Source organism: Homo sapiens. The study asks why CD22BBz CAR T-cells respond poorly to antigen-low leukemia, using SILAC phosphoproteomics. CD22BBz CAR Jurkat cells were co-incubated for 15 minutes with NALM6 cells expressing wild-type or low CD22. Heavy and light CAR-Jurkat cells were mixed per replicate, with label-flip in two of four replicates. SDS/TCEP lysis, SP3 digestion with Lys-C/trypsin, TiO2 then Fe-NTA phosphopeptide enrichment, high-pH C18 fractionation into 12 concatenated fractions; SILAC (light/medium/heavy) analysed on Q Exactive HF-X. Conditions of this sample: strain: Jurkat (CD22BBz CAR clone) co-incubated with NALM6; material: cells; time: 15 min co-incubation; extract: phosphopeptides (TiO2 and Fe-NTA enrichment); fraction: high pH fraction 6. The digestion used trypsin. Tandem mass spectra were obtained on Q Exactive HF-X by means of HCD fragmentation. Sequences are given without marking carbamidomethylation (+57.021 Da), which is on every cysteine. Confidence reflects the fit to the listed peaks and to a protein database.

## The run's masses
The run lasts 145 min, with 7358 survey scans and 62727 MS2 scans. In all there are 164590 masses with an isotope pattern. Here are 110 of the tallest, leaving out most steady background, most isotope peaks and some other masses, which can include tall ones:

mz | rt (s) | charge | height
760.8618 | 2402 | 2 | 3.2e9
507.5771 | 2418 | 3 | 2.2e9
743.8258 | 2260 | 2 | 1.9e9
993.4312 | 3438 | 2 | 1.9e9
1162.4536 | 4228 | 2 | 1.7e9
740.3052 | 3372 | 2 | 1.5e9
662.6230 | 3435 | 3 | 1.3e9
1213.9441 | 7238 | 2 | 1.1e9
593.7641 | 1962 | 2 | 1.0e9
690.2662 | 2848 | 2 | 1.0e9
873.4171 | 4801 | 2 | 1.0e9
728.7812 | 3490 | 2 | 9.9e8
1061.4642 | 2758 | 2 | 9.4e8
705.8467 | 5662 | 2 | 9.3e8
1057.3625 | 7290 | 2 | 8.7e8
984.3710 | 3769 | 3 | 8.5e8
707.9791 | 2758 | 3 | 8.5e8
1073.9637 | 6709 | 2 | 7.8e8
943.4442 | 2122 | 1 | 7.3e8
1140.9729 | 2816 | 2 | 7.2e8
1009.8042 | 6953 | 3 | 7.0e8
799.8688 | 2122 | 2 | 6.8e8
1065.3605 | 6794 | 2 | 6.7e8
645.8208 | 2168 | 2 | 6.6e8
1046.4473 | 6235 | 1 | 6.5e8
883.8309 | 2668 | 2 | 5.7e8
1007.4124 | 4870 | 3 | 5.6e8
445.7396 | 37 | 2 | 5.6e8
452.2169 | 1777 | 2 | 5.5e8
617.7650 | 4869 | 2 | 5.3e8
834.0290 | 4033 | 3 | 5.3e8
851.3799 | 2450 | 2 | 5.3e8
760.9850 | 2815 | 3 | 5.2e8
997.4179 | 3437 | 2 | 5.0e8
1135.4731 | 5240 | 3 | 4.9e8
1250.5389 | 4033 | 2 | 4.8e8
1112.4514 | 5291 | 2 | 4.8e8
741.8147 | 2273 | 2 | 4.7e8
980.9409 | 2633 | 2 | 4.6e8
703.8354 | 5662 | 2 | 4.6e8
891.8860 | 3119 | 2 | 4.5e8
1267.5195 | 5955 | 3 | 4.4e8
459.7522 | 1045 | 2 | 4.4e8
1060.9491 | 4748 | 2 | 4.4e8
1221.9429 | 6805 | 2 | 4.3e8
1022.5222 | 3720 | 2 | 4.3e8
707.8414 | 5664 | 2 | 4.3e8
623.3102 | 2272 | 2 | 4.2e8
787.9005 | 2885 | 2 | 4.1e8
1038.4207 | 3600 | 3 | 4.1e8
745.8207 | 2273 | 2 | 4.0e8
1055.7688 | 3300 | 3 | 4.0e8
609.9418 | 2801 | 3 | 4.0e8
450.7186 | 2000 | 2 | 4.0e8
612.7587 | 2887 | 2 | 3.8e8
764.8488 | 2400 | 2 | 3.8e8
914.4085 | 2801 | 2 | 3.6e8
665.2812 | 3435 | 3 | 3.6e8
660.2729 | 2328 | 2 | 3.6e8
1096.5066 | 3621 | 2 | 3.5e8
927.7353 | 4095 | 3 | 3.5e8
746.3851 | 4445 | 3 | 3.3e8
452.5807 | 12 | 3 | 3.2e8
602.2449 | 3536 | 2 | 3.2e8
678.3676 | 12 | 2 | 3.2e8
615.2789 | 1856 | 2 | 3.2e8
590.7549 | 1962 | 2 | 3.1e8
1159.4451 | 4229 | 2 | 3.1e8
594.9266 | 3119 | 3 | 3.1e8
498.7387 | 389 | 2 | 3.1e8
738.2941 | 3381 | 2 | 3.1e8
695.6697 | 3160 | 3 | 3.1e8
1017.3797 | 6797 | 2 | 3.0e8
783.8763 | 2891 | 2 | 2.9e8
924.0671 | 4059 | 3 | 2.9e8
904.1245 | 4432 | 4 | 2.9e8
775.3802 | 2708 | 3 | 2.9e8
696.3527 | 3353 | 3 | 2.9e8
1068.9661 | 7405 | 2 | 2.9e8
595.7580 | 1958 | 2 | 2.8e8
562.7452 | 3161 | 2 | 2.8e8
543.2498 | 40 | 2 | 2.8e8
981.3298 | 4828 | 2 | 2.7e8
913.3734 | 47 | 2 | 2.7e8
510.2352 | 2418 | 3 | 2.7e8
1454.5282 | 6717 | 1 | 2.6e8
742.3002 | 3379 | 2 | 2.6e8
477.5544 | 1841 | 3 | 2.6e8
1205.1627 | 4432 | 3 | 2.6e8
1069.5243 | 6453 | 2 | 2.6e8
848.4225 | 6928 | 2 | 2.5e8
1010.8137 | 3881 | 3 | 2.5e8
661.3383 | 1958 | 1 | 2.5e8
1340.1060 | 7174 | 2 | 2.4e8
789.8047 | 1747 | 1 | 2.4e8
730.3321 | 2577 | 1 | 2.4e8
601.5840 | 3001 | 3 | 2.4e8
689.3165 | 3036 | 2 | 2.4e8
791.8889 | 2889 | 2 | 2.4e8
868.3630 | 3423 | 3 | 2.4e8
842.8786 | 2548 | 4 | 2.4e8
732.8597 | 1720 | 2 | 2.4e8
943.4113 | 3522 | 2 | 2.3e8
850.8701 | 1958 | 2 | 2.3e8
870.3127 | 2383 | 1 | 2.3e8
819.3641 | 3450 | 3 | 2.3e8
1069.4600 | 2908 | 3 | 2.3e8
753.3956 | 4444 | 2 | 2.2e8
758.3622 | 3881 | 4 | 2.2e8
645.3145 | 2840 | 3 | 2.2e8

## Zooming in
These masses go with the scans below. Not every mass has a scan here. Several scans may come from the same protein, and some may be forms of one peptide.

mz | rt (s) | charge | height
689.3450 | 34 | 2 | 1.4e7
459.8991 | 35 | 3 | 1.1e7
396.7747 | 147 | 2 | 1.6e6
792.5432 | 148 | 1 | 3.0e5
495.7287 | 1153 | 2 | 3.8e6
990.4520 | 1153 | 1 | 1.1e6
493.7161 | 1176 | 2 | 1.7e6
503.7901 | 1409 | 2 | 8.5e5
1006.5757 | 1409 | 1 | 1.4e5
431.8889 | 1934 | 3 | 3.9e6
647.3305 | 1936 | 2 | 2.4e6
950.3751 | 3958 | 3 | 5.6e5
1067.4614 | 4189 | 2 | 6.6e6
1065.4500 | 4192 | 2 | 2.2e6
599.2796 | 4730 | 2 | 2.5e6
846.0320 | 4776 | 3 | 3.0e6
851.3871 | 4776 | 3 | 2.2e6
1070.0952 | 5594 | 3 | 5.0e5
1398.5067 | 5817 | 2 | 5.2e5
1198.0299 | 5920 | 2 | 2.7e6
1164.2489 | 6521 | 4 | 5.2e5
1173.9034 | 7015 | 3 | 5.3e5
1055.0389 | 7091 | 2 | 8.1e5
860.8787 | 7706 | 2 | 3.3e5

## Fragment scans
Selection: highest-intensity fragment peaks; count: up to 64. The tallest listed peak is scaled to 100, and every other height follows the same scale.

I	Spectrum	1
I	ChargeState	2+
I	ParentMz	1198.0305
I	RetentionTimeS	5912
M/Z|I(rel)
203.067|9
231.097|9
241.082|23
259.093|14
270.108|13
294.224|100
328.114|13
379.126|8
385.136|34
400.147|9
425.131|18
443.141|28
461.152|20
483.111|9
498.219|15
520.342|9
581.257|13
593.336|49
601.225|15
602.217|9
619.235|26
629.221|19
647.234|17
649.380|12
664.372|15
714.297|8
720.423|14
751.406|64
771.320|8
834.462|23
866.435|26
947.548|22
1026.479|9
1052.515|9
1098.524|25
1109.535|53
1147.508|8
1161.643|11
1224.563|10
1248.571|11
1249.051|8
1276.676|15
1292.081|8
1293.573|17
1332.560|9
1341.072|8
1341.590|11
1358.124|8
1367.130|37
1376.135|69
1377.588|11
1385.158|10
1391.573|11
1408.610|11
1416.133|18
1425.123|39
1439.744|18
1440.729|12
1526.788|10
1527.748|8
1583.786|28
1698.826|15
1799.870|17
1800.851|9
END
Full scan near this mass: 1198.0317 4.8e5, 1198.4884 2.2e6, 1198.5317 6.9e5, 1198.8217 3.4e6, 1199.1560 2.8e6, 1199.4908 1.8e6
Match: S[Phospho]AEDLTDGSYDDVLNAEQLQK[Label:2H(4)]
Estimated probability: 99%
Peaks accounted for: [(270.108, "b3-H3PO4"), (385.136, "b4-H3PO4"), (483.111, "b4"), (498.219, "b5-H3PO4"), (520.342, "y4"), (649.380, "y5"), (714.297, "b7-H3PO4"), (720.423, "y6"), (771.320, "b8-H3PO4"), (834.462, "y7"), (947.548, "y8"), (1161.643, "y10"), (1276.676, "y11"), (1439.744, "y12"), (1526.788, "y13"), (1583.786, "y14"), (1698.826, "y15"), (1799.870, "y16")]

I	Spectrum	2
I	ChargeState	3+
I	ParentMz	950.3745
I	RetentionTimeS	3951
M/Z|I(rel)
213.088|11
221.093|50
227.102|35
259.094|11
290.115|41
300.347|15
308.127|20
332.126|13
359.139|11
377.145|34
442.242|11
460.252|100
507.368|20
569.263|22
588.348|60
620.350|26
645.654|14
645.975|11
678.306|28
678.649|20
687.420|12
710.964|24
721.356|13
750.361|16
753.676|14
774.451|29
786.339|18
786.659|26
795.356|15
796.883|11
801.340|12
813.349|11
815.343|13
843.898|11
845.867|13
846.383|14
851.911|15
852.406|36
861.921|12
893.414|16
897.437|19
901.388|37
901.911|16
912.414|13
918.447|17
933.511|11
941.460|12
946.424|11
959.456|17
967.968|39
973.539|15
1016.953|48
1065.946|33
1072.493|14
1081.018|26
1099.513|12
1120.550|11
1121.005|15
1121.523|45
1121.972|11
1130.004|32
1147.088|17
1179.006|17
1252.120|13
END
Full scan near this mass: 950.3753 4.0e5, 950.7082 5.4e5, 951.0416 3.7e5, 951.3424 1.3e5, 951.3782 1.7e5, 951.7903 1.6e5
Match: GYSSPEPDIQDS[Phospho]S[Phospho]GS[Phospho]EAQSVKPSTR
Estimated probability: 80%
Peaks accounted for: [(221.093, "b2"), (290.115, "b3-H2O"), (308.127, "b3"), (377.145, "b4-H2O"), (442.242, "y4-H2O"), (460.252, "y4"), (569.263, "int PDIQD"), (588.348, "y5"), (687.420, "y6"), (774.451, "y7"), (946.424, "b9"), (973.539, "y9"), (1065.946, "y19-H3PO4(2+)"), (1179.006, "y21-H3PO4(2+)")]

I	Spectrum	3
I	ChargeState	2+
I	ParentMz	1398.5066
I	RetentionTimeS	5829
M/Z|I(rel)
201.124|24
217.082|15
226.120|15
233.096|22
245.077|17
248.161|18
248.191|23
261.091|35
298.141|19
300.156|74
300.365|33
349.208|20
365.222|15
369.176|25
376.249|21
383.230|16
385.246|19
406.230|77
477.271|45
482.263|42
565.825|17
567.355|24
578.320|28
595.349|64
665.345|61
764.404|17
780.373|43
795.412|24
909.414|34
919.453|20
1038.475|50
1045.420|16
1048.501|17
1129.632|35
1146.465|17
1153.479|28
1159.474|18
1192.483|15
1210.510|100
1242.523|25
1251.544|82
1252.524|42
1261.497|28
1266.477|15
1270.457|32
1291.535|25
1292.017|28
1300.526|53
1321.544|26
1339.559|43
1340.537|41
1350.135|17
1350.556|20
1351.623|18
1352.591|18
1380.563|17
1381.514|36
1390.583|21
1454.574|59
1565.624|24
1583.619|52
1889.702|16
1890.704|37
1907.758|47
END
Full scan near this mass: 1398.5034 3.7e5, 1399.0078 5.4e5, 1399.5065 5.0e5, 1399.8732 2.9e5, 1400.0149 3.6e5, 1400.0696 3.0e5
Match: ALDIS[Phospho]LS[Phospho]S[Phospho]GEEDEGDEEDSTAGTTK
Estimated probability: 98%
Peaks accounted for: [(217.082, "int ED-CO"), (245.077, "int ED"), (248.161, "y2"), (300.156, "b3"), (349.208, "y3"), (406.230, "y4"), (477.271, "y5"), (482.263, "b5-H3PO4"), (578.320, "y6"), (595.349, "b6-H3PO4"), (665.345, "y7"), (780.373, "y8"), (909.414, "y9"), (1038.475, "y10"), (1153.479, "y11"), (1192.483, "y12-H2O"), (1210.510, "y12"), (1321.544, "y13-H2O"), (1339.559, "y13"), (1454.574, "y14"), (1565.624, "y15-H2O"), (1583.619, "y15")]

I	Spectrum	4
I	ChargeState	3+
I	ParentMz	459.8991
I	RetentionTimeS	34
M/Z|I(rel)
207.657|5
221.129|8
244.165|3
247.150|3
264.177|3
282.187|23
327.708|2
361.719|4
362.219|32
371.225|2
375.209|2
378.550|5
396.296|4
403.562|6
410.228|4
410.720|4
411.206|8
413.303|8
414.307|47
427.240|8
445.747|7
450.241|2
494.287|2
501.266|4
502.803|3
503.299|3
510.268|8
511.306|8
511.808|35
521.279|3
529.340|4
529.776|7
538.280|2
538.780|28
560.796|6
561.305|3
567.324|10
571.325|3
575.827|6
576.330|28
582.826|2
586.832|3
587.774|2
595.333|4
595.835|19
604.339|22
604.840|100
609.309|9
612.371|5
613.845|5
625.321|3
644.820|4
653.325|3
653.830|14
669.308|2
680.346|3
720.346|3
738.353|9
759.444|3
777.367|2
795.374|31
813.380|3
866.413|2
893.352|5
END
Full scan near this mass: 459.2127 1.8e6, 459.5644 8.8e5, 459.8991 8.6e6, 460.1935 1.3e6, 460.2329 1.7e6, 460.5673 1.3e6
Match: AGETR[Label:13C(6)]FT[Phospho]DTR[Label:13C(6)]K[Label:2H(4)]
Estimated probability: 98%
Peaks accounted for: [(207.657, "y3(2+)"), (264.177, "int TR[Label:13C(6)]"), (396.296, "y3-H2O"), (414.307, "y3"), (427.240, "precursor-H3PO4(3+)"), (450.241, "int GETR[Label:13C(6)]"), (501.266, "y7-H2O(2+)"), (510.268, "y7(2+)"), (511.808, "y8-H3PO4(2+)"), (521.279, "b5"), (529.340, "y4"), (560.796, "y8(2+)"), (576.330, "y9-H3PO4(2+)"), (604.840, "y10-H3PO4(2+)"), (612.371, "y5-H3PO4"), (625.321, "y9(2+)"), (644.820, "y10-H2O(2+)"), (653.830, "y10(2+)"), (759.444, "y6-H3PO4"), (866.413, "b8-H3PO4")]

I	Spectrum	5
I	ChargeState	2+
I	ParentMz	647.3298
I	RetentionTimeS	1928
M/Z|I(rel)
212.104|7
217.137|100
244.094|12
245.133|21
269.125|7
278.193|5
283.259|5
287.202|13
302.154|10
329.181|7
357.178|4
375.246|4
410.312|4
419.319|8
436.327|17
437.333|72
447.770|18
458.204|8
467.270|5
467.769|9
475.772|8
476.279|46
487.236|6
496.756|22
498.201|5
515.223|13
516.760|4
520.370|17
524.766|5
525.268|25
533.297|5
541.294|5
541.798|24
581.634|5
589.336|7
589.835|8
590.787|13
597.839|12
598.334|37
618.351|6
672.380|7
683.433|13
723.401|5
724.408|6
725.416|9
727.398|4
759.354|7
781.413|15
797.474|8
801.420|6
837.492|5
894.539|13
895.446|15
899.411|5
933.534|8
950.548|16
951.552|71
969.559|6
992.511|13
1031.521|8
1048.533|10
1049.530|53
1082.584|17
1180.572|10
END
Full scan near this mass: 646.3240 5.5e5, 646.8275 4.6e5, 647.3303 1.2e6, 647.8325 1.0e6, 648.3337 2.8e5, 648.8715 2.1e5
Match: IMGPNYT[Phospho]PGK[Label:2H(4)]K[Label:2H(4)]
Estimated probability: 99%
Peaks accounted for: [(212.104, "int PN"), (217.137, "a2"), (245.133, "b2"), (269.125, "int GPN"), (283.259, "y2"), (287.202, "int PGK[Label:2H(4)]"), (302.154, "b3"), (437.333, "y4"), (447.770, "y8-H3PO4(2+)"), (476.279, "y9-H3PO4(2+)"), (496.756, "y8(2+)"), (516.760, "y9-NH3(2+)"), (520.370, "y5-H3PO4"), (525.268, "y9(2+)"), (541.798, "y10-H3PO4(2+)"), (590.787, "y10(2+)"), (618.351, "y5"), (683.433, "y6-H3PO4"), (759.354, "b7-H3PO4"), (781.413, "y6"), (797.474, "y7-H3PO4"), (894.539, "y8-H3PO4"), (895.446, "y7"), (951.552, "y9-H3PO4"), (992.511, "y8"), (1031.521, "y9-H2O"), (1049.530, "y9"), (1082.584, "y10-H3PO4"), (1180.572, "y10")]

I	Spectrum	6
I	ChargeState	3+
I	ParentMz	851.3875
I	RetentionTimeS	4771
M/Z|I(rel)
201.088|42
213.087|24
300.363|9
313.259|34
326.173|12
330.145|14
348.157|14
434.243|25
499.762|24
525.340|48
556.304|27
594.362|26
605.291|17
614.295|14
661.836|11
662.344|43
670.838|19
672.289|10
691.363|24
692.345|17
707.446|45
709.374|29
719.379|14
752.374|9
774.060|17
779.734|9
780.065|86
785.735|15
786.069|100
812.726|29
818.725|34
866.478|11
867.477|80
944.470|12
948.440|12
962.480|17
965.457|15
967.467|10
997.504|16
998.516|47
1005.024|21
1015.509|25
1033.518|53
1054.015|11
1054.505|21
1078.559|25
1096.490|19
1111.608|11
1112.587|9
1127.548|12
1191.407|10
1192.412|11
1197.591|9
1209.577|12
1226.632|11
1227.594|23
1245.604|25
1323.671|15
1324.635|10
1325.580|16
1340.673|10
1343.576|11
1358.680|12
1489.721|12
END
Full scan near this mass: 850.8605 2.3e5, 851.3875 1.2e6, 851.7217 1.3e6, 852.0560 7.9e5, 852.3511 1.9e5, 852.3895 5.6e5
Match: EAFAQR[Label:13C(6)]PSS[Phospho]APDLMCLS[Phospho]PDR[Label:13C(6)]K[Label:2H(4)]
Estimated probability: 65%
Competing matches: EAFAQR[Label:13C(6)]PS[Phospho]SAPDLMCLS[Phospho]PDR[Label:13C(6)]K[Label:2H(4)] (confidence 35%)
The peaks do not settle the modification site.
Peaks accounted for (best match): [(201.088, "b2"), (213.087, "int PD"), (313.259, "y2"), (326.173, "int PDL"), (330.145, "b3-H2O"), (348.157, "b3"), (434.243, "y7-H3PO4(2+)"), (499.762, "y8-H3PO4(2+)"), (525.340, "y4"), (556.304, "y9-H3PO4(2+)"), (594.362, "y5-H3PO4"), (605.291, "y9(2+)"), (662.344, "y11-H3PO4(2+)"), (672.289, "b12(2+)"), (691.363, "b6-H2O"), (692.345, "y5"), (707.446, "y6-H3PO4"), (709.374, "b6"), (818.725, "precursor-H3PO4(3+)"), (867.477, "y7-H3PO4"), (948.440, "y7-NH3"), (962.480, "b9-H3PO4"), (965.457, "y7"), (998.516, "y8-H3PO4"), (1033.518, "b10-H3PO4"), (1054.015, "y18-H3PO4(2+)"), (1096.490, "y8"), (1111.608, "y9-H3PO4"), (1127.548, "y19-H3PO4(2+)"), (1209.577, "y9"), (1226.632, "y10-H3PO4"), (1245.604, "b12-H3PO4"), (1323.671, "y11-H3PO4"), (1325.580, "b12-H2O"), (1343.576, "b12"), (1358.680, "b13-H3PO4"), (1489.721, "b14-H3PO4")]

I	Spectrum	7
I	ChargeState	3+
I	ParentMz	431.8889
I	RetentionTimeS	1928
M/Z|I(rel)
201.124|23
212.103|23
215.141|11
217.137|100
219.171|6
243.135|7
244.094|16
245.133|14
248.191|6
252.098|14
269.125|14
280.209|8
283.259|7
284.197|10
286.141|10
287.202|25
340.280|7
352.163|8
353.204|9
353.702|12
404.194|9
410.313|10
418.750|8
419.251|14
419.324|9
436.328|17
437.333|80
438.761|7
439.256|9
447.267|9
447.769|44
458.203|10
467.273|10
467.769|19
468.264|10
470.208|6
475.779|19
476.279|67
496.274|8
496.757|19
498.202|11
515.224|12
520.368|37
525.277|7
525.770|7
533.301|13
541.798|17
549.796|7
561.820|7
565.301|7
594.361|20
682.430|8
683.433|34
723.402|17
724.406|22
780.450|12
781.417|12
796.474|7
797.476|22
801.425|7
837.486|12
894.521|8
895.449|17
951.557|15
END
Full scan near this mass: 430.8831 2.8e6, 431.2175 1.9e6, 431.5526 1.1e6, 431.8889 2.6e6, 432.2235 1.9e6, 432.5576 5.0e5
Same neutral mass as scan 5, at another charge and at about the same time. The peaks in common include that scan's b2, y2, y4, y6, y7, y8(2+) and y9(2+).
Match: IMGPNYT[Phospho]PGK[Label:2H(4)]K[Label:2H(4)]
Estimated probability: 99%
Peaks accounted for: [(212.103, "int PN"), (217.137, "a2"), (219.171, "y4(2+)"), (245.133, "b2"), (269.125, "int GPN"), (283.259, "y2"), (287.202, "int PGK[Label:2H(4)]"), (340.280, "y3"), (419.324, "y4-H2O"), (437.333, "y4"), (447.769, "y8-H3PO4(2+)"), (476.279, "y9-H3PO4(2+)"), (496.757, "y8(2+)"), (520.368, "y5-H3PO4"), (525.277, "y9(2+)"), (541.798, "y10-H3PO4(2+)"), (683.433, "y6-H3PO4"), (781.417, "y6"), (797.476, "y7-H3PO4"), (894.521, "y8-H3PO4"), (895.449, "y7"), (951.557, "y9-H3PO4")]

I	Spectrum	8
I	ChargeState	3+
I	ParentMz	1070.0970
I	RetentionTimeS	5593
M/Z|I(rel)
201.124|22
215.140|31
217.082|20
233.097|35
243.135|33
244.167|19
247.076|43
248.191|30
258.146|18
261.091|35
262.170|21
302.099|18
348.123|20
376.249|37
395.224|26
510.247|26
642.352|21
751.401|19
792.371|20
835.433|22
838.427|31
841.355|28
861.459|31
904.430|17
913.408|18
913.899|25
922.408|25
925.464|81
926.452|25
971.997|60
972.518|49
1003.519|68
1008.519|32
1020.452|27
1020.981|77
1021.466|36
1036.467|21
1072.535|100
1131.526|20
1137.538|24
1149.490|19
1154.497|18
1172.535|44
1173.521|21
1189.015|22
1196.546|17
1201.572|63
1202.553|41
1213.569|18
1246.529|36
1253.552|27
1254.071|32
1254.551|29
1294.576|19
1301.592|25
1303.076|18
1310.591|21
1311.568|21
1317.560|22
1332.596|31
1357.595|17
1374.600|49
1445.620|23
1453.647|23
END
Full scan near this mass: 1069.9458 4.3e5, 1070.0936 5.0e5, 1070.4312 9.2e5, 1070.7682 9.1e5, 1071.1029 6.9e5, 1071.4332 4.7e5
Match: MDIS[Phospho]EILESSSSDDEDGPAEENDEEKEK isolated at M+1
Estimated probability: 20%
Competing matches: MDISEILES[Phospho]SSSDDEDGPAEENDEEKEK isolated at M+1 (confidence 10%); MDISEILESSSS[Phospho]DDEDGPAEENDEEKEK isolated at M+1 (confidence 10%); MDISEILESS[Phospho]SSDDEDGPAEENDEEKEK isolated at M+1 (confidence 10%)
The peaks do not settle the modification site.
Peaks accounted for (best match): [(247.076, "b2"), (258.146, "y2-H2O"), (1020.452, "y8"), (1149.490, "y9"), (1317.560, "y11"), (1357.595, "y12-NH3"), (1374.600, "y12")]

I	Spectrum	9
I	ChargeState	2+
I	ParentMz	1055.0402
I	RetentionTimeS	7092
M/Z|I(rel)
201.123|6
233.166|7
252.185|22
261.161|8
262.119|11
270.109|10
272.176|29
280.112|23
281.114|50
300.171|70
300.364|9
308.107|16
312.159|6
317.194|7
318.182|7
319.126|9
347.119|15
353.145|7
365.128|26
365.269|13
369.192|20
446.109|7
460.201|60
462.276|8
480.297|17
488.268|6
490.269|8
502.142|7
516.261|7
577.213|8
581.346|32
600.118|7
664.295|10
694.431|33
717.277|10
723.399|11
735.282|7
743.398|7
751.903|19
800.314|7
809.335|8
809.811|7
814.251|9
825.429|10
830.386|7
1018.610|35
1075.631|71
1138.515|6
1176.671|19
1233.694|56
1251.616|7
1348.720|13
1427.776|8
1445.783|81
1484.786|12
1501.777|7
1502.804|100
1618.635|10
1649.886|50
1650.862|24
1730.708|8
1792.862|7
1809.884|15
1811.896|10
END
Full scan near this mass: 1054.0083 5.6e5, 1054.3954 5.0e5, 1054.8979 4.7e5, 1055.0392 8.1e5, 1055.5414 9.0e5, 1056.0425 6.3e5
Match: IWCFGPDGTGPNILTDITK[Label:2H(4)]
Estimated probability: 99%
Peaks accounted for: [(252.185, "y2"), (270.109, "int GPD"), (272.176, "a2"), (280.112, "int CF-CO"), (300.171, "b2"), (308.107, "int CF"), (347.119, "int WC"), (365.128, "int CFG"), (365.269, "y3"), (460.201, "b3"), (480.297, "y4"), (581.346, "y5"), (664.295, "b5"), (694.431, "y6"), (723.399, "y14(2+)"), (743.398, "y15-NH3(2+)"), (751.903, "y15(2+)"), (825.429, "y16(2+)"), (1018.610, "y9"), (1075.631, "y10"), (1176.671, "y11"), (1233.694, "y12"), (1348.720, "y13"), (1427.776, "y14-H2O"), (1445.783, "y14"), (1484.786, "y15-H2O"), (1502.804, "y15"), (1649.886, "y16"), (1792.862, "y17-NH3"), (1809.884, "y17")]

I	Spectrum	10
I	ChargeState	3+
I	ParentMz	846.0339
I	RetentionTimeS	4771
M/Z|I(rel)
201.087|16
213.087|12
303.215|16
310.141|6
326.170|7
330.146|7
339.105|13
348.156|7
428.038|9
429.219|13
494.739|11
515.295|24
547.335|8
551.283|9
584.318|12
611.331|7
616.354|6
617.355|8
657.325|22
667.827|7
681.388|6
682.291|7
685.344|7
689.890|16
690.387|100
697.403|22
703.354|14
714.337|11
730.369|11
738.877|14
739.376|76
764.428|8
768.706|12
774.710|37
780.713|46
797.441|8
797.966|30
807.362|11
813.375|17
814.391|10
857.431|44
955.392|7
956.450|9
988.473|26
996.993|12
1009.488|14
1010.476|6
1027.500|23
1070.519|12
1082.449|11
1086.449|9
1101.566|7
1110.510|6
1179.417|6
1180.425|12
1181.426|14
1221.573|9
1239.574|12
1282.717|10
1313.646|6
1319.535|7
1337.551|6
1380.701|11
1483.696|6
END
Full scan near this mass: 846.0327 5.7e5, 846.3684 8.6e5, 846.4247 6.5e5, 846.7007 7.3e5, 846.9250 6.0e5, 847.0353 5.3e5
Match: EAFAQRPSS[Phospho]APDLMCLS[Phospho]PDRK
Estimated probability: 60%
Competing matches: EAFAQRPS[Phospho]SAPDLMCLS[Phospho]PDRK (confidence 40%)
The peaks do not settle the modification site.
Peaks accounted for (best match): [(201.087, "b2"), (303.215, "y2"), (326.170, "int PDL"), (330.146, "b3-H2O"), (348.156, "b3"), (429.219, "y7-H3PO4(2+)"), (494.739, "y8-H3PO4(2+)"), (515.295, "y4"), (551.283, "y9-H3PO4(2+)"), (584.318, "y5-H3PO4"), (657.325, "y11-H3PO4(2+)"), (682.291, "y5"), (685.344, "b6-H2O"), (697.403, "y6-H3PO4"), (703.354, "b6"), (813.375, "precursor-H3PO4(3+)"), (857.431, "y7-H3PO4"), (988.473, "y8-H3PO4"), (1027.500, "b10-H3PO4"), (1086.449, "y8"), (1101.566, "y9-H3PO4"), (1239.574, "b12-H3PO4"), (1313.646, "y11-H3PO4"), (1319.535, "b12-H2O"), (1337.551, "b12"), (1483.696, "b14-H3PO4")]

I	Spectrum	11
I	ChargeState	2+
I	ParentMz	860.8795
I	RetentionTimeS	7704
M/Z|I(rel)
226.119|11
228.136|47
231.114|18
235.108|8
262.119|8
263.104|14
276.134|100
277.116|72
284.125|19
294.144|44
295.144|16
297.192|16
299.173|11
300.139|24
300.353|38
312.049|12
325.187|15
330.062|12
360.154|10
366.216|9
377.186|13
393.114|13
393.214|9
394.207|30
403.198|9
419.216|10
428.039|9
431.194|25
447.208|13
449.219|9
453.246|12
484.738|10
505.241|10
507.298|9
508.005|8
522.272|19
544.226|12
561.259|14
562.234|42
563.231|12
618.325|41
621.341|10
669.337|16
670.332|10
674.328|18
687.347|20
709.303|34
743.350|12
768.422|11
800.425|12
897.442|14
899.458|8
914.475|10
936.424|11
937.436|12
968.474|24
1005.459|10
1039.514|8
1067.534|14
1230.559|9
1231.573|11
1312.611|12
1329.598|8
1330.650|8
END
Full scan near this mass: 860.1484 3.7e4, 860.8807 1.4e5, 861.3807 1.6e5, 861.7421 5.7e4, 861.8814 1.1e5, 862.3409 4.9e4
Match: FDPAMFNIS[Phospho]PGAVQF
Estimated probability: 99%
Peaks accounted for: [(226.119, "int PGA"), (228.136, "int GAV"), (235.108, "a2"), (263.104, "b2"), (276.134, "y2-H2O"), (277.116, "y2-NH3"), (284.125, "int DPA"), (294.144, "y2"), (299.173, "int AVQ"), (300.139, "int PAM"), (325.187, "int PGAV"), (360.154, "b3"), (393.214, "y3"), (403.198, "a4"), (431.194, "b4"), (447.208, "int PAMF"), (453.246, "int PGAVQ"), (544.226, "b5-H2O"), (562.234, "b5"), (618.325, "y6"), (687.347, "y7-H3PO4"), (709.303, "b6"), (800.425, "y8-H3PO4"), (914.475, "y9-H3PO4"), (936.424, "b8"), (1005.459, "b9-H3PO4"), (1230.559, "b12-H3PO4"), (1231.573, "b12-H3PO4 isotope")]

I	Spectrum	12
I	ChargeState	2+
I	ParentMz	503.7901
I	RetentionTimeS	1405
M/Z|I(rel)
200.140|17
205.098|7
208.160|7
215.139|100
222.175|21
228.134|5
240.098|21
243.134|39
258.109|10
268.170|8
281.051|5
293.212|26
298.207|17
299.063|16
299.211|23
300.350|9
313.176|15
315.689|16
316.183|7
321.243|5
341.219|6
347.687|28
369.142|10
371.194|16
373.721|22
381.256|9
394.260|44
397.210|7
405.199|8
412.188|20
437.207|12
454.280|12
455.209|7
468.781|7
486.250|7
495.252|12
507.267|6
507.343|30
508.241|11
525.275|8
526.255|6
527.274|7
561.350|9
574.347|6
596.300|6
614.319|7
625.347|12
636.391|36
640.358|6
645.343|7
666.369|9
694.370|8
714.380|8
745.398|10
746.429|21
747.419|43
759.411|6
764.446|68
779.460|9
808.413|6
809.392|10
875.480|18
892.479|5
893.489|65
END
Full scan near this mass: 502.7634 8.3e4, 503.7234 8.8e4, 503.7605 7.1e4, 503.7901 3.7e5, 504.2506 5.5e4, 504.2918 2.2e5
Match: IEQELTAAK[Label:2H(4)]
Estimated probability: 99%
Peaks accounted for: [(215.139, "a2"), (222.175, "y2"), (240.098, "int EQ-H2O"), (243.134, "b2"), (258.109, "int EQ"), (293.212, "y3"), (371.194, "b3"), (373.721, "y7-H2O(2+)"), (394.260, "y4"), (507.343, "y5"), (636.391, "y6"), (746.429, "y7-H2O"), (747.419, "y7-NH3"), (764.446, "y7"), (875.480, "y8-H2O"), (893.489, "y8")]

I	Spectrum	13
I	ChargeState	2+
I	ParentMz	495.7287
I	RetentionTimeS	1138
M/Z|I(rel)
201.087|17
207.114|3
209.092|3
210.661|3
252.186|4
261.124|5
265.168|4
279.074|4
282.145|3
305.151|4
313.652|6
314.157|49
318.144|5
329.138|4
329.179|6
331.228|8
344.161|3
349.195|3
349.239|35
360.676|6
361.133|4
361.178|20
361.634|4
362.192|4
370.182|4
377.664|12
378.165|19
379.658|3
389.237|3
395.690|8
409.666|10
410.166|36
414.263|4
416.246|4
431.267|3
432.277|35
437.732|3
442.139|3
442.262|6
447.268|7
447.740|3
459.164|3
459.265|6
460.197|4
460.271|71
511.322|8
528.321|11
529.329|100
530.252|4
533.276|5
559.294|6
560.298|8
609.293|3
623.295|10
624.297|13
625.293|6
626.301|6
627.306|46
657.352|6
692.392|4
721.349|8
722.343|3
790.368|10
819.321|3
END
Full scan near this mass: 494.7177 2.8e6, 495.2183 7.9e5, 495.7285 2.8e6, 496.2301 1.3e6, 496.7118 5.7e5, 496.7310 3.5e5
Match: EAYPT[Phospho]PTK[Label:2H(4)]
Estimated probability: 99%
Peaks accounted for: [(201.087, "b2"), (252.186, "y2"), (261.124, "int YP"), (265.168, "y5-H3PO4(2+)"), (279.074, "int PT[Phospho]"), (305.151, "y5-H2O(2+)"), (314.157, "y5(2+)"), (331.228, "y3-H2O"), (349.239, "y3"), (395.690, "y6(2+)"), (432.277, "y4-H3PO4"), (442.139, "int YPT[Phospho]"), (529.329, "y5-H3PO4"), (530.252, "y4"), (609.293, "y5-H2O"), (627.306, "y5"), (692.392, "y6-H3PO4"), (790.368, "y6")]

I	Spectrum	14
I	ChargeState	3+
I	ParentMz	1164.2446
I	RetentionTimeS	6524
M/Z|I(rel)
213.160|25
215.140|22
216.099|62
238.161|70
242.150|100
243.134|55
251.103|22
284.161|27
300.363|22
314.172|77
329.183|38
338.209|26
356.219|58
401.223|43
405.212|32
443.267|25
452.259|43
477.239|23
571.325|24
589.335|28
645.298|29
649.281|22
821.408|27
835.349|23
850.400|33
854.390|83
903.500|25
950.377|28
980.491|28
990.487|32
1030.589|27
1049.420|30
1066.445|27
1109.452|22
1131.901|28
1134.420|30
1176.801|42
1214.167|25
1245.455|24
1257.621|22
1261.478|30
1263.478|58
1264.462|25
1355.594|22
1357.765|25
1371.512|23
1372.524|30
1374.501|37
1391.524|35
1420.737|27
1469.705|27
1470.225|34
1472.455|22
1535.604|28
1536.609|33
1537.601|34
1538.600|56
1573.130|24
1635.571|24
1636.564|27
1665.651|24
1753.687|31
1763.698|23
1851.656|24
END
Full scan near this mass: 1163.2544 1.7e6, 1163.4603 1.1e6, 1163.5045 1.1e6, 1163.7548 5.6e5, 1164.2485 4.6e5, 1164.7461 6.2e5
Match: not identified

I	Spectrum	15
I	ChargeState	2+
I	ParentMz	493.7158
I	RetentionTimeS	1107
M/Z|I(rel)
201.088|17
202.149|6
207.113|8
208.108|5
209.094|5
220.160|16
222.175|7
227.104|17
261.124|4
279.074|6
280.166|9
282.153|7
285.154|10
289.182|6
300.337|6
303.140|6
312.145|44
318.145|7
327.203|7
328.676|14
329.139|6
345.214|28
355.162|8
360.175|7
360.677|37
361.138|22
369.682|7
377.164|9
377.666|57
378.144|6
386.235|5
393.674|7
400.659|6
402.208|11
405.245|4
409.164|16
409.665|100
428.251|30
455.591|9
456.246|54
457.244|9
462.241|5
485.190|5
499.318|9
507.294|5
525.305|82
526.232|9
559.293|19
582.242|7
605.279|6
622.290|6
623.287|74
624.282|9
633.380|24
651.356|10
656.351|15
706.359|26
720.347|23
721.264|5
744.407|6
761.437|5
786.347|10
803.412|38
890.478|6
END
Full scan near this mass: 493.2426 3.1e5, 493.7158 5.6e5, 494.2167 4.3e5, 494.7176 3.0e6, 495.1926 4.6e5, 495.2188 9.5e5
Compared with scan 13, this peptide measures about 4.03 Da lighter. The peaks in common include that scan's b2. Shifted by that mass, divided by the ion's charge: that scan's y3 to 345.214, y4 to 526.232, y5 to 623.287, y5(2+) to 312.145, y6 to 786.347.
Match: EAYPT[Phospho]PTK
Estimated probability: 95%
Competing matches: EAYPTPT[Phospho]K (confidence 5%)
The peaks do not settle the modification site.
Peaks accounted for (best match): [(201.088, "b2"), (303.140, "y5-H2O(2+)"), (312.145, "y5(2+)"), (327.203, "y3-H2O"), (345.214, "y3"), (393.674, "y6(2+)"), (428.251, "y4-H3PO4"), (525.305, "y5-H3PO4"), (526.232, "y4"), (605.279, "y5-H2O"), (623.287, "y5"), (721.264, "b6-H2O"), (786.347, "y6")]

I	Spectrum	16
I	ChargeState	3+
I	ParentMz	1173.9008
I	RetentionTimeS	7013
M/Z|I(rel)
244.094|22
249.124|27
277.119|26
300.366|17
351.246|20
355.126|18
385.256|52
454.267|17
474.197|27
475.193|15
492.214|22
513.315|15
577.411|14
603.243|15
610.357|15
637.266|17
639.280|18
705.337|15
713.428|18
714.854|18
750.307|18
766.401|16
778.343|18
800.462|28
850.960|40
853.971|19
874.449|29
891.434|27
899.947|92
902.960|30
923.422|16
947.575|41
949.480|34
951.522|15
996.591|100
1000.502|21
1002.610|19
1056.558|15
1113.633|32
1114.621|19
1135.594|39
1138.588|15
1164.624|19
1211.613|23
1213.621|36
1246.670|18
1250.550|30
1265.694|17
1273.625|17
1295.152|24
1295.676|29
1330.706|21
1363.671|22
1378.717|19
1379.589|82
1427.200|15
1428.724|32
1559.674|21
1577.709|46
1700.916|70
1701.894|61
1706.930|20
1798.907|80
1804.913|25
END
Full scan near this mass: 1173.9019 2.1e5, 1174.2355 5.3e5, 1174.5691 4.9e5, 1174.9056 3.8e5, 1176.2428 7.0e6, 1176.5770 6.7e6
Match: FEN[Deamidated]GAFTYYGVSALTVPSSVHQS[Phospho]PVSSLQPIR
Estimated probability: 90%
Peaks accounted for: [(244.094, "int N[Deamidated]GA"), (249.124, "a2"), (277.119, "b2"), (385.256, "y3"), (513.315, "y4"), (713.428, "y6"), (714.854, "y12(2+)"), (750.307, "b7-H2O"), (800.462, "y7"), (850.960, "y16-H3PO4(2+)"), (891.434, "y16-NH3(2+)"), (899.947, "y16(2+)"), (949.480, "y17(2+)"), (996.591, "y9"), (1056.558, "y19(2+)"), (1135.594, "y21(2+)"), (1164.624, "y23-H3PO4(2+)"), (1213.621, "y23(2+)"), (1250.550, "b11"), (1273.625, "y11-H2O"), (1295.152, "y24(2+)"), (1330.706, "y12-H3PO4"), (1427.200, "y26(2+)"), (1428.724, "y12"), (1700.916, "y16-H3PO4"), (1798.907, "y16")]

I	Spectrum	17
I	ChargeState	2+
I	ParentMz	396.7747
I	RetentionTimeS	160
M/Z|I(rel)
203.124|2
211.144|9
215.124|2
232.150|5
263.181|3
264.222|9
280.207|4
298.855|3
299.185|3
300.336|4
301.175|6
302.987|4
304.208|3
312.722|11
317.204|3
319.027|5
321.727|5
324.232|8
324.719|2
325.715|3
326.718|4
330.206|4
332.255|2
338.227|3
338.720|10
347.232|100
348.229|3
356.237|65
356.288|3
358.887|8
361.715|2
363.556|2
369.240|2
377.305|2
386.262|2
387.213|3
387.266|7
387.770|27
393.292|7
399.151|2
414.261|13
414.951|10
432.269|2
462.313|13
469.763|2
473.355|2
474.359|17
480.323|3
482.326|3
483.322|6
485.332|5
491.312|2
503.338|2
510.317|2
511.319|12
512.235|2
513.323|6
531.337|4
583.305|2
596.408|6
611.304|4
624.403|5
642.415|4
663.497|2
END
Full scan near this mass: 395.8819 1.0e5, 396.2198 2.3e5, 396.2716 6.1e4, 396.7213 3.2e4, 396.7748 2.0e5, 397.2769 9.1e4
Match: EGK[Label:2H(4)]PLLK[Label:2H(4)]
Estimated probability: 99%
Peaks accounted for: [(264.222, "y2"), (301.175, "b3-H2O"), (332.255, "y6(2+)"), (377.305, "y3"), (387.770, "precursor-H2O(2+)"), (474.359, "y4"), (511.319, "b5-H2O"), (624.403, "b6-H2O"), (642.415, "b6"), (663.497, "y6")]

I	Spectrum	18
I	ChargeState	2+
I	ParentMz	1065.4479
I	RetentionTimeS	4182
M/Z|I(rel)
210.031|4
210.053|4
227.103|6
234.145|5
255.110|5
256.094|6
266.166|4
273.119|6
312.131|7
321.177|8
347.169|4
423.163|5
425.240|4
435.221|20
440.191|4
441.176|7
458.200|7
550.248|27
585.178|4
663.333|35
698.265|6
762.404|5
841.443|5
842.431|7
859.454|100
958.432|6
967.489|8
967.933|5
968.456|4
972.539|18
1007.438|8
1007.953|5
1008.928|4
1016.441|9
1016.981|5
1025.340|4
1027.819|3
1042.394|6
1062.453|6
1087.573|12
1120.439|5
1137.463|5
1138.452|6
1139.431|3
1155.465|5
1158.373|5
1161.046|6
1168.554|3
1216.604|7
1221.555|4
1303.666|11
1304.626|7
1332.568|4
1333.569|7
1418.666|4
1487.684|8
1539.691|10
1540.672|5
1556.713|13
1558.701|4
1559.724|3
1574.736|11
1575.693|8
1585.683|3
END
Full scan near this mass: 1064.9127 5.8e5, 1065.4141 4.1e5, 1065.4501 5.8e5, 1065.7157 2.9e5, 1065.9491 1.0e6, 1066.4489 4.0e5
Match: NGTGQSS[Phospho]DSEDLPVLDNSSK
Estimated probability: 90%
Competing matches: NGTGQS[Phospho]SDSEDLPVLDNSSK (confidence 5%)
The peaks do not settle the modification site.
Peaks accounted for (best match): [(234.145, "y2"), (255.110, "b3-H2O"), (256.094, "b3-NH3"), (273.119, "b3"), (312.131, "b4-H2O"), (321.177, "y3"), (425.240, "int DLPV"), (435.221, "y4"), (440.191, "b5-H2O"), (441.176, "b5-NH3"), (458.200, "b5"), (550.248, "y5"), (663.333, "y6"), (762.404, "y7"), (841.443, "y8-H2O"), (842.431, "y8-NH3"), (859.454, "y8"), (972.539, "y9"), (1087.573, "y10"), (1158.373, "b11"), (1216.604, "y11"), (1418.666, "y13"), (1487.684, "y14-H3PO4"), (1574.736, "y15-H3PO4"), (1585.683, "y14")]

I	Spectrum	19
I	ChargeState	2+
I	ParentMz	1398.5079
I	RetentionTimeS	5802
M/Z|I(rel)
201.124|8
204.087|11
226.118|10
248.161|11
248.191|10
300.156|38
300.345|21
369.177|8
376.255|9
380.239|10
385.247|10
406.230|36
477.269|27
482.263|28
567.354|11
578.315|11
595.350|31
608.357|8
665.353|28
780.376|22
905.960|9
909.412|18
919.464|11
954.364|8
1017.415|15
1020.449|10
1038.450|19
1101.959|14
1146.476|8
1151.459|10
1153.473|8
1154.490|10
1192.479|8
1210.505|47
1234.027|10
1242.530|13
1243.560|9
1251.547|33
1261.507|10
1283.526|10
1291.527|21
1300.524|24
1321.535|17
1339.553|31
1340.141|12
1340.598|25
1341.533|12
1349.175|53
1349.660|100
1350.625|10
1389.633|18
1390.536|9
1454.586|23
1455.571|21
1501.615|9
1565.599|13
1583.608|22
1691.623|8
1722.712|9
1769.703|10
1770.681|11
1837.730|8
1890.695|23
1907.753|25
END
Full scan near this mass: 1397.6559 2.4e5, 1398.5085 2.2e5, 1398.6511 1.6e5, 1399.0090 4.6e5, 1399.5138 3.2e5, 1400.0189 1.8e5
Same precursor as scan 3 and at about the same time. The peaks in common include that scan's y7, y8, y9, y11, y12, y13, y14 and y15.
Match: ALDIS[Phospho]LS[Phospho]S[Phospho]GEEDEGDEEDSTAGTTK
Estimated probability: 98%
Peaks accounted for: [(248.161, "y2"), (300.156, "b3"), (406.230, "y4"), (477.269, "y5"), (482.263, "b5-H3PO4"), (578.315, "y6"), (595.350, "b6-H3PO4"), (665.353, "y7"), (780.376, "y8"), (909.412, "y9"), (1020.449, "y10-H2O"), (1038.450, "y10"), (1153.473, "y11"), (1192.479, "y12-H2O"), (1210.505, "y12"), (1321.535, "y13-H2O"), (1339.553, "y13"), (1454.586, "y14"), (1565.599, "y15-H2O"), (1583.608, "y15"), (1769.703, "y17")]

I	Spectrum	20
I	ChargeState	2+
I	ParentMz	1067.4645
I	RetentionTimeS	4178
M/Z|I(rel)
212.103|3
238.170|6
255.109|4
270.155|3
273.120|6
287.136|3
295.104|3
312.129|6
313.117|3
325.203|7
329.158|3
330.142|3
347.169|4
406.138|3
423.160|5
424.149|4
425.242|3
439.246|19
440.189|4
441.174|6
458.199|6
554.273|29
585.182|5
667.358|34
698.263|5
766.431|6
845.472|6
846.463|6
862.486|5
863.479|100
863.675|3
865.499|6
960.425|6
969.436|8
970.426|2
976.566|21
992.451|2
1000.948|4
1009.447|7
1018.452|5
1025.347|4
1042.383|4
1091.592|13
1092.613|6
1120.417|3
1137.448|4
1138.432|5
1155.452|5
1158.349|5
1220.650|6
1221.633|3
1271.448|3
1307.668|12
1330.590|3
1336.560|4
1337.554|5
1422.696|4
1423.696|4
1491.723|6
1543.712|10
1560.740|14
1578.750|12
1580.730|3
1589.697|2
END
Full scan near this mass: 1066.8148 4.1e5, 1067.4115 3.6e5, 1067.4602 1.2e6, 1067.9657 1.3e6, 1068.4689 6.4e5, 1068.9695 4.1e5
Compared with scan 18, the neutral mass is about 4.03 Da heavier. The peaks in common include scan 18's b3 and b5. Moved by the same mass: that scan's y2 to 238.170, y3 to 325.203, y4 to 439.246, y5 to 554.273, y6 to 667.358.
Match: NGTGQSS[Phospho]DSEDLPVLDNSSK[Label:2H(4)]
Estimated probability: 95%
Peaks accounted for: [(238.170, "y2"), (255.109, "b3-H2O"), (273.120, "b3"), (287.136, "int TGQ"), (312.129, "b4-H2O"), (313.117, "b4-NH3"), (325.203, "y3"), (330.142, "b4"), (425.242, "int DLPV"), (439.246, "y4"), (440.189, "b5-H2O"), (441.174, "b5-NH3"), (458.199, "b5"), (554.273, "y5"), (667.358, "y6"), (766.431, "y7"), (845.472, "y8-H2O"), (863.479, "y8"), (976.566, "y9"), (1091.592, "y10"), (1271.448, "b12"), (1307.668, "y12"), (1422.696, "y13"), (1423.696, "y13 isotope"), (1491.723, "y14-H3PO4"), (1578.750, "y15-H3PO4"), (1589.697, "y14")]

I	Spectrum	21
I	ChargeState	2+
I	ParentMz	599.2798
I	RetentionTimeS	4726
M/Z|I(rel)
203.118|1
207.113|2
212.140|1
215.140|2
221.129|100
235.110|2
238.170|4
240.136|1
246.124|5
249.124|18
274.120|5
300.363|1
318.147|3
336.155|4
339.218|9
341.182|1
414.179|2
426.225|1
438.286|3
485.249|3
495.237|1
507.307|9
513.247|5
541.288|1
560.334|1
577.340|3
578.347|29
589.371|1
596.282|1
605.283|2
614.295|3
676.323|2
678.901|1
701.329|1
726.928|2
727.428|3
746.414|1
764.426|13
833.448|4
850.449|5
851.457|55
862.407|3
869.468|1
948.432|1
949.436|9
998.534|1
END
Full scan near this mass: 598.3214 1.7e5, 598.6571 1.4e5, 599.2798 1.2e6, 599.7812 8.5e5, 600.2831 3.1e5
Match: TFSWAS[Phospho]VTSK[Label:2H(4)]
Estimated probability: 99%
Peaks accounted for: [(207.113, "int FS-CO"), (221.129, "a2"), (235.110, "int FS"), (238.170, "y2"), (246.124, "int SW-CO"), (249.124, "b2"), (274.120, "int SW"), (318.147, "b3-H2O"), (336.155, "b3"), (339.218, "y3"), (438.286, "y4"), (507.307, "y5-H3PO4"), (578.347, "y6-H3PO4"), (605.283, "y5"), (676.323, "y6"), (764.426, "y7-H3PO4"), (851.457, "y8-H3PO4"), (862.407, "y7"), (949.436, "y8"), (998.534, "y9-H3PO4")]

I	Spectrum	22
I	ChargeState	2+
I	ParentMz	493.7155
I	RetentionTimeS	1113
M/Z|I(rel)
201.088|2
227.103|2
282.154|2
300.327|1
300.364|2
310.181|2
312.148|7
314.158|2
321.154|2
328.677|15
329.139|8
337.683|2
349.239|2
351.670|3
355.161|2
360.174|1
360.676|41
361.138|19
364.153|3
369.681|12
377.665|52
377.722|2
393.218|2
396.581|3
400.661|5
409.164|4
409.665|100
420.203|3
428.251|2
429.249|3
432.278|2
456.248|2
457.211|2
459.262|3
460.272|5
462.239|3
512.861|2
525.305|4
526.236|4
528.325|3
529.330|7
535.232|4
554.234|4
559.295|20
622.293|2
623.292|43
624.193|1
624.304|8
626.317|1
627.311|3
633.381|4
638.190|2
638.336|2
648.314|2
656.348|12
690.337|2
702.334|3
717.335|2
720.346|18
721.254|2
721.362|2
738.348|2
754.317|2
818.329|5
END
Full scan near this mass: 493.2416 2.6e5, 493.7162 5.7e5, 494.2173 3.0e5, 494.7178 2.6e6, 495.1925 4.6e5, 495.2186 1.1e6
The same precursor as scan 15 and at about the same time. Recurring here: scan 15's b2, y4, y5 and y5(2+).
Match: EAYPT[Phospho]PTK
Estimated probability: 80%
Competing matches: EAYPTPT[Phospho]K (confidence 5%)
The peaks do not settle the modification site.
Peaks accounted for (best match): [(201.088, "b2"), (312.148, "y5(2+)"), (364.153, "b3"), (428.251, "y4-H3PO4"), (525.305, "y5-H3PO4"), (526.236, "y4"), (623.292, "y5"), (721.254, "b6-H2O")]

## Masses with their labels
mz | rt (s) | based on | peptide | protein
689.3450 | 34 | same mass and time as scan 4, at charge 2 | AGETR[Label:13C(6)]FT[Phospho]DTR[Label:13C(6)]K[Label:2H(4)] | EEF2
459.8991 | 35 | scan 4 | AGETR[Label:13C(6)]FT[Phospho]DTR[Label:13C(6)]K[Label:2H(4)] | EEF2
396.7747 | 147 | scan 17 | EGK[Label:2H(4)]PLLK[Label:2H(4)] | EEF2
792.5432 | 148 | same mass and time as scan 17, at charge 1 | EGK[Label:2H(4)]PLLK[Label:2H(4)] | EEF2
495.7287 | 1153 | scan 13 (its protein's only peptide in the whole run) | EAYPT[Phospho]PTK[Label:2H(4)] | OSBPL8 (rests on one peptide)
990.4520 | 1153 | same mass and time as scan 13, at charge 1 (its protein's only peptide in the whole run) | EAYPT[Phospho]PTK[Label:2H(4)] | OSBPL8 (rests on one peptide)
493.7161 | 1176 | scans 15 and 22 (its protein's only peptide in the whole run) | EAYPT[Phospho]PTK (site uncertain) | OSBPL8 (rests on one peptide)
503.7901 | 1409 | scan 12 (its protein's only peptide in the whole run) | IEQELTAAK[Label:2H(4)] | CHMP4B (rests on one peptide)
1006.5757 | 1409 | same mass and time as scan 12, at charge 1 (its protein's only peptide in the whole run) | IEQELTAAK[Label:2H(4)] | CHMP4B (rests on one peptide)
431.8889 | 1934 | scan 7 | IMGPNYT[Phospho]PGK[Label:2H(4)]K[Label:2H(4)] | EEF2
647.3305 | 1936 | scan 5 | IMGPNYT[Phospho]PGK[Label:2H(4)]K[Label:2H(4)] | EEF2
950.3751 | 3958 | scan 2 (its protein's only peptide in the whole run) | GYSSPEPDIQDS[Phospho]S[Phospho]GS[Phospho]EAQSVKPSTR (uncertain) | OSBPL8, if the peptide is right (rests on one peptide)
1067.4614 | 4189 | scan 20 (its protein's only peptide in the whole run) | NGTGQSS[Phospho]DSEDLPVLDNSSK[Label:2H(4)] | ARID4A (rests on one peptide)
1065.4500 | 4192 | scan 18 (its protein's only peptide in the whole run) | NGTGQSS[Phospho]DSEDLPVLDNSSK (site uncertain) | ARID4A (rests on one peptide)
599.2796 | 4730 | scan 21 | TFSWAS[Phospho]VTSK[Label:2H(4)] | G3BP1
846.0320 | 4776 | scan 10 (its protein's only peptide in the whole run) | EAFAQRPSS[Phospho]APDLMCLS[Phospho]PDRK (site uncertain) | CDC25B (rests on one peptide)
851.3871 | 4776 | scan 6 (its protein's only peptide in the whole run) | EAFAQR[Label:13C(6)]PSS[Phospho]APDLMCLS[Phospho]PDR[Label:13C(6)]K[Label:2H(4)] (site uncertain) | CDC25B (rests on one peptide)
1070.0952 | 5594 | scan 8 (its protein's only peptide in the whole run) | MDIS[Phospho]EILESSSSDDEDGPAEENDEEKEK isolated at M+1 (only a guess) | ARID4A, if the peptide is right (rests on one peptide)
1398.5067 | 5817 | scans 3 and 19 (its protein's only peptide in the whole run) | ALDIS[Phospho]LS[Phospho]S[Phospho]GEEDEGDEEDSTAGTTK | FTSJ3 (rests on one peptide)
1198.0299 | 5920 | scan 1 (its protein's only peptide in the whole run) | S[Phospho]AEDLTDGSYDDVLNAEQLQK[Label:2H(4)] | ARMC10 (or a close relative) (rests on one peptide)
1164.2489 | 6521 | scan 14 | unlabelled | -
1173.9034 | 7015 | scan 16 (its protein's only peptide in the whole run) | FEN[Deamidated]GAFTYYGVSALTVPSSVHQS[Phospho]PVSSLQPIR | CNNM3 (rests on one peptide)
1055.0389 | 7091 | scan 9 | IWCFGPDGTGPNILTDITK[Label:2H(4)] | EEF2
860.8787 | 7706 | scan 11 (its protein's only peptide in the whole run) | FDPAMFNIS[Phospho]PGAVQF | NUDCD3 (rests on one peptide)

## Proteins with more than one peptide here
- Scans 4, 5, 7, 9 and 17: 4 peptides of Elongation factor 2 (EEF2, P13639). These scans cover residues 51-61, 331-337, 429-439 and 649-667 of its 858 residues.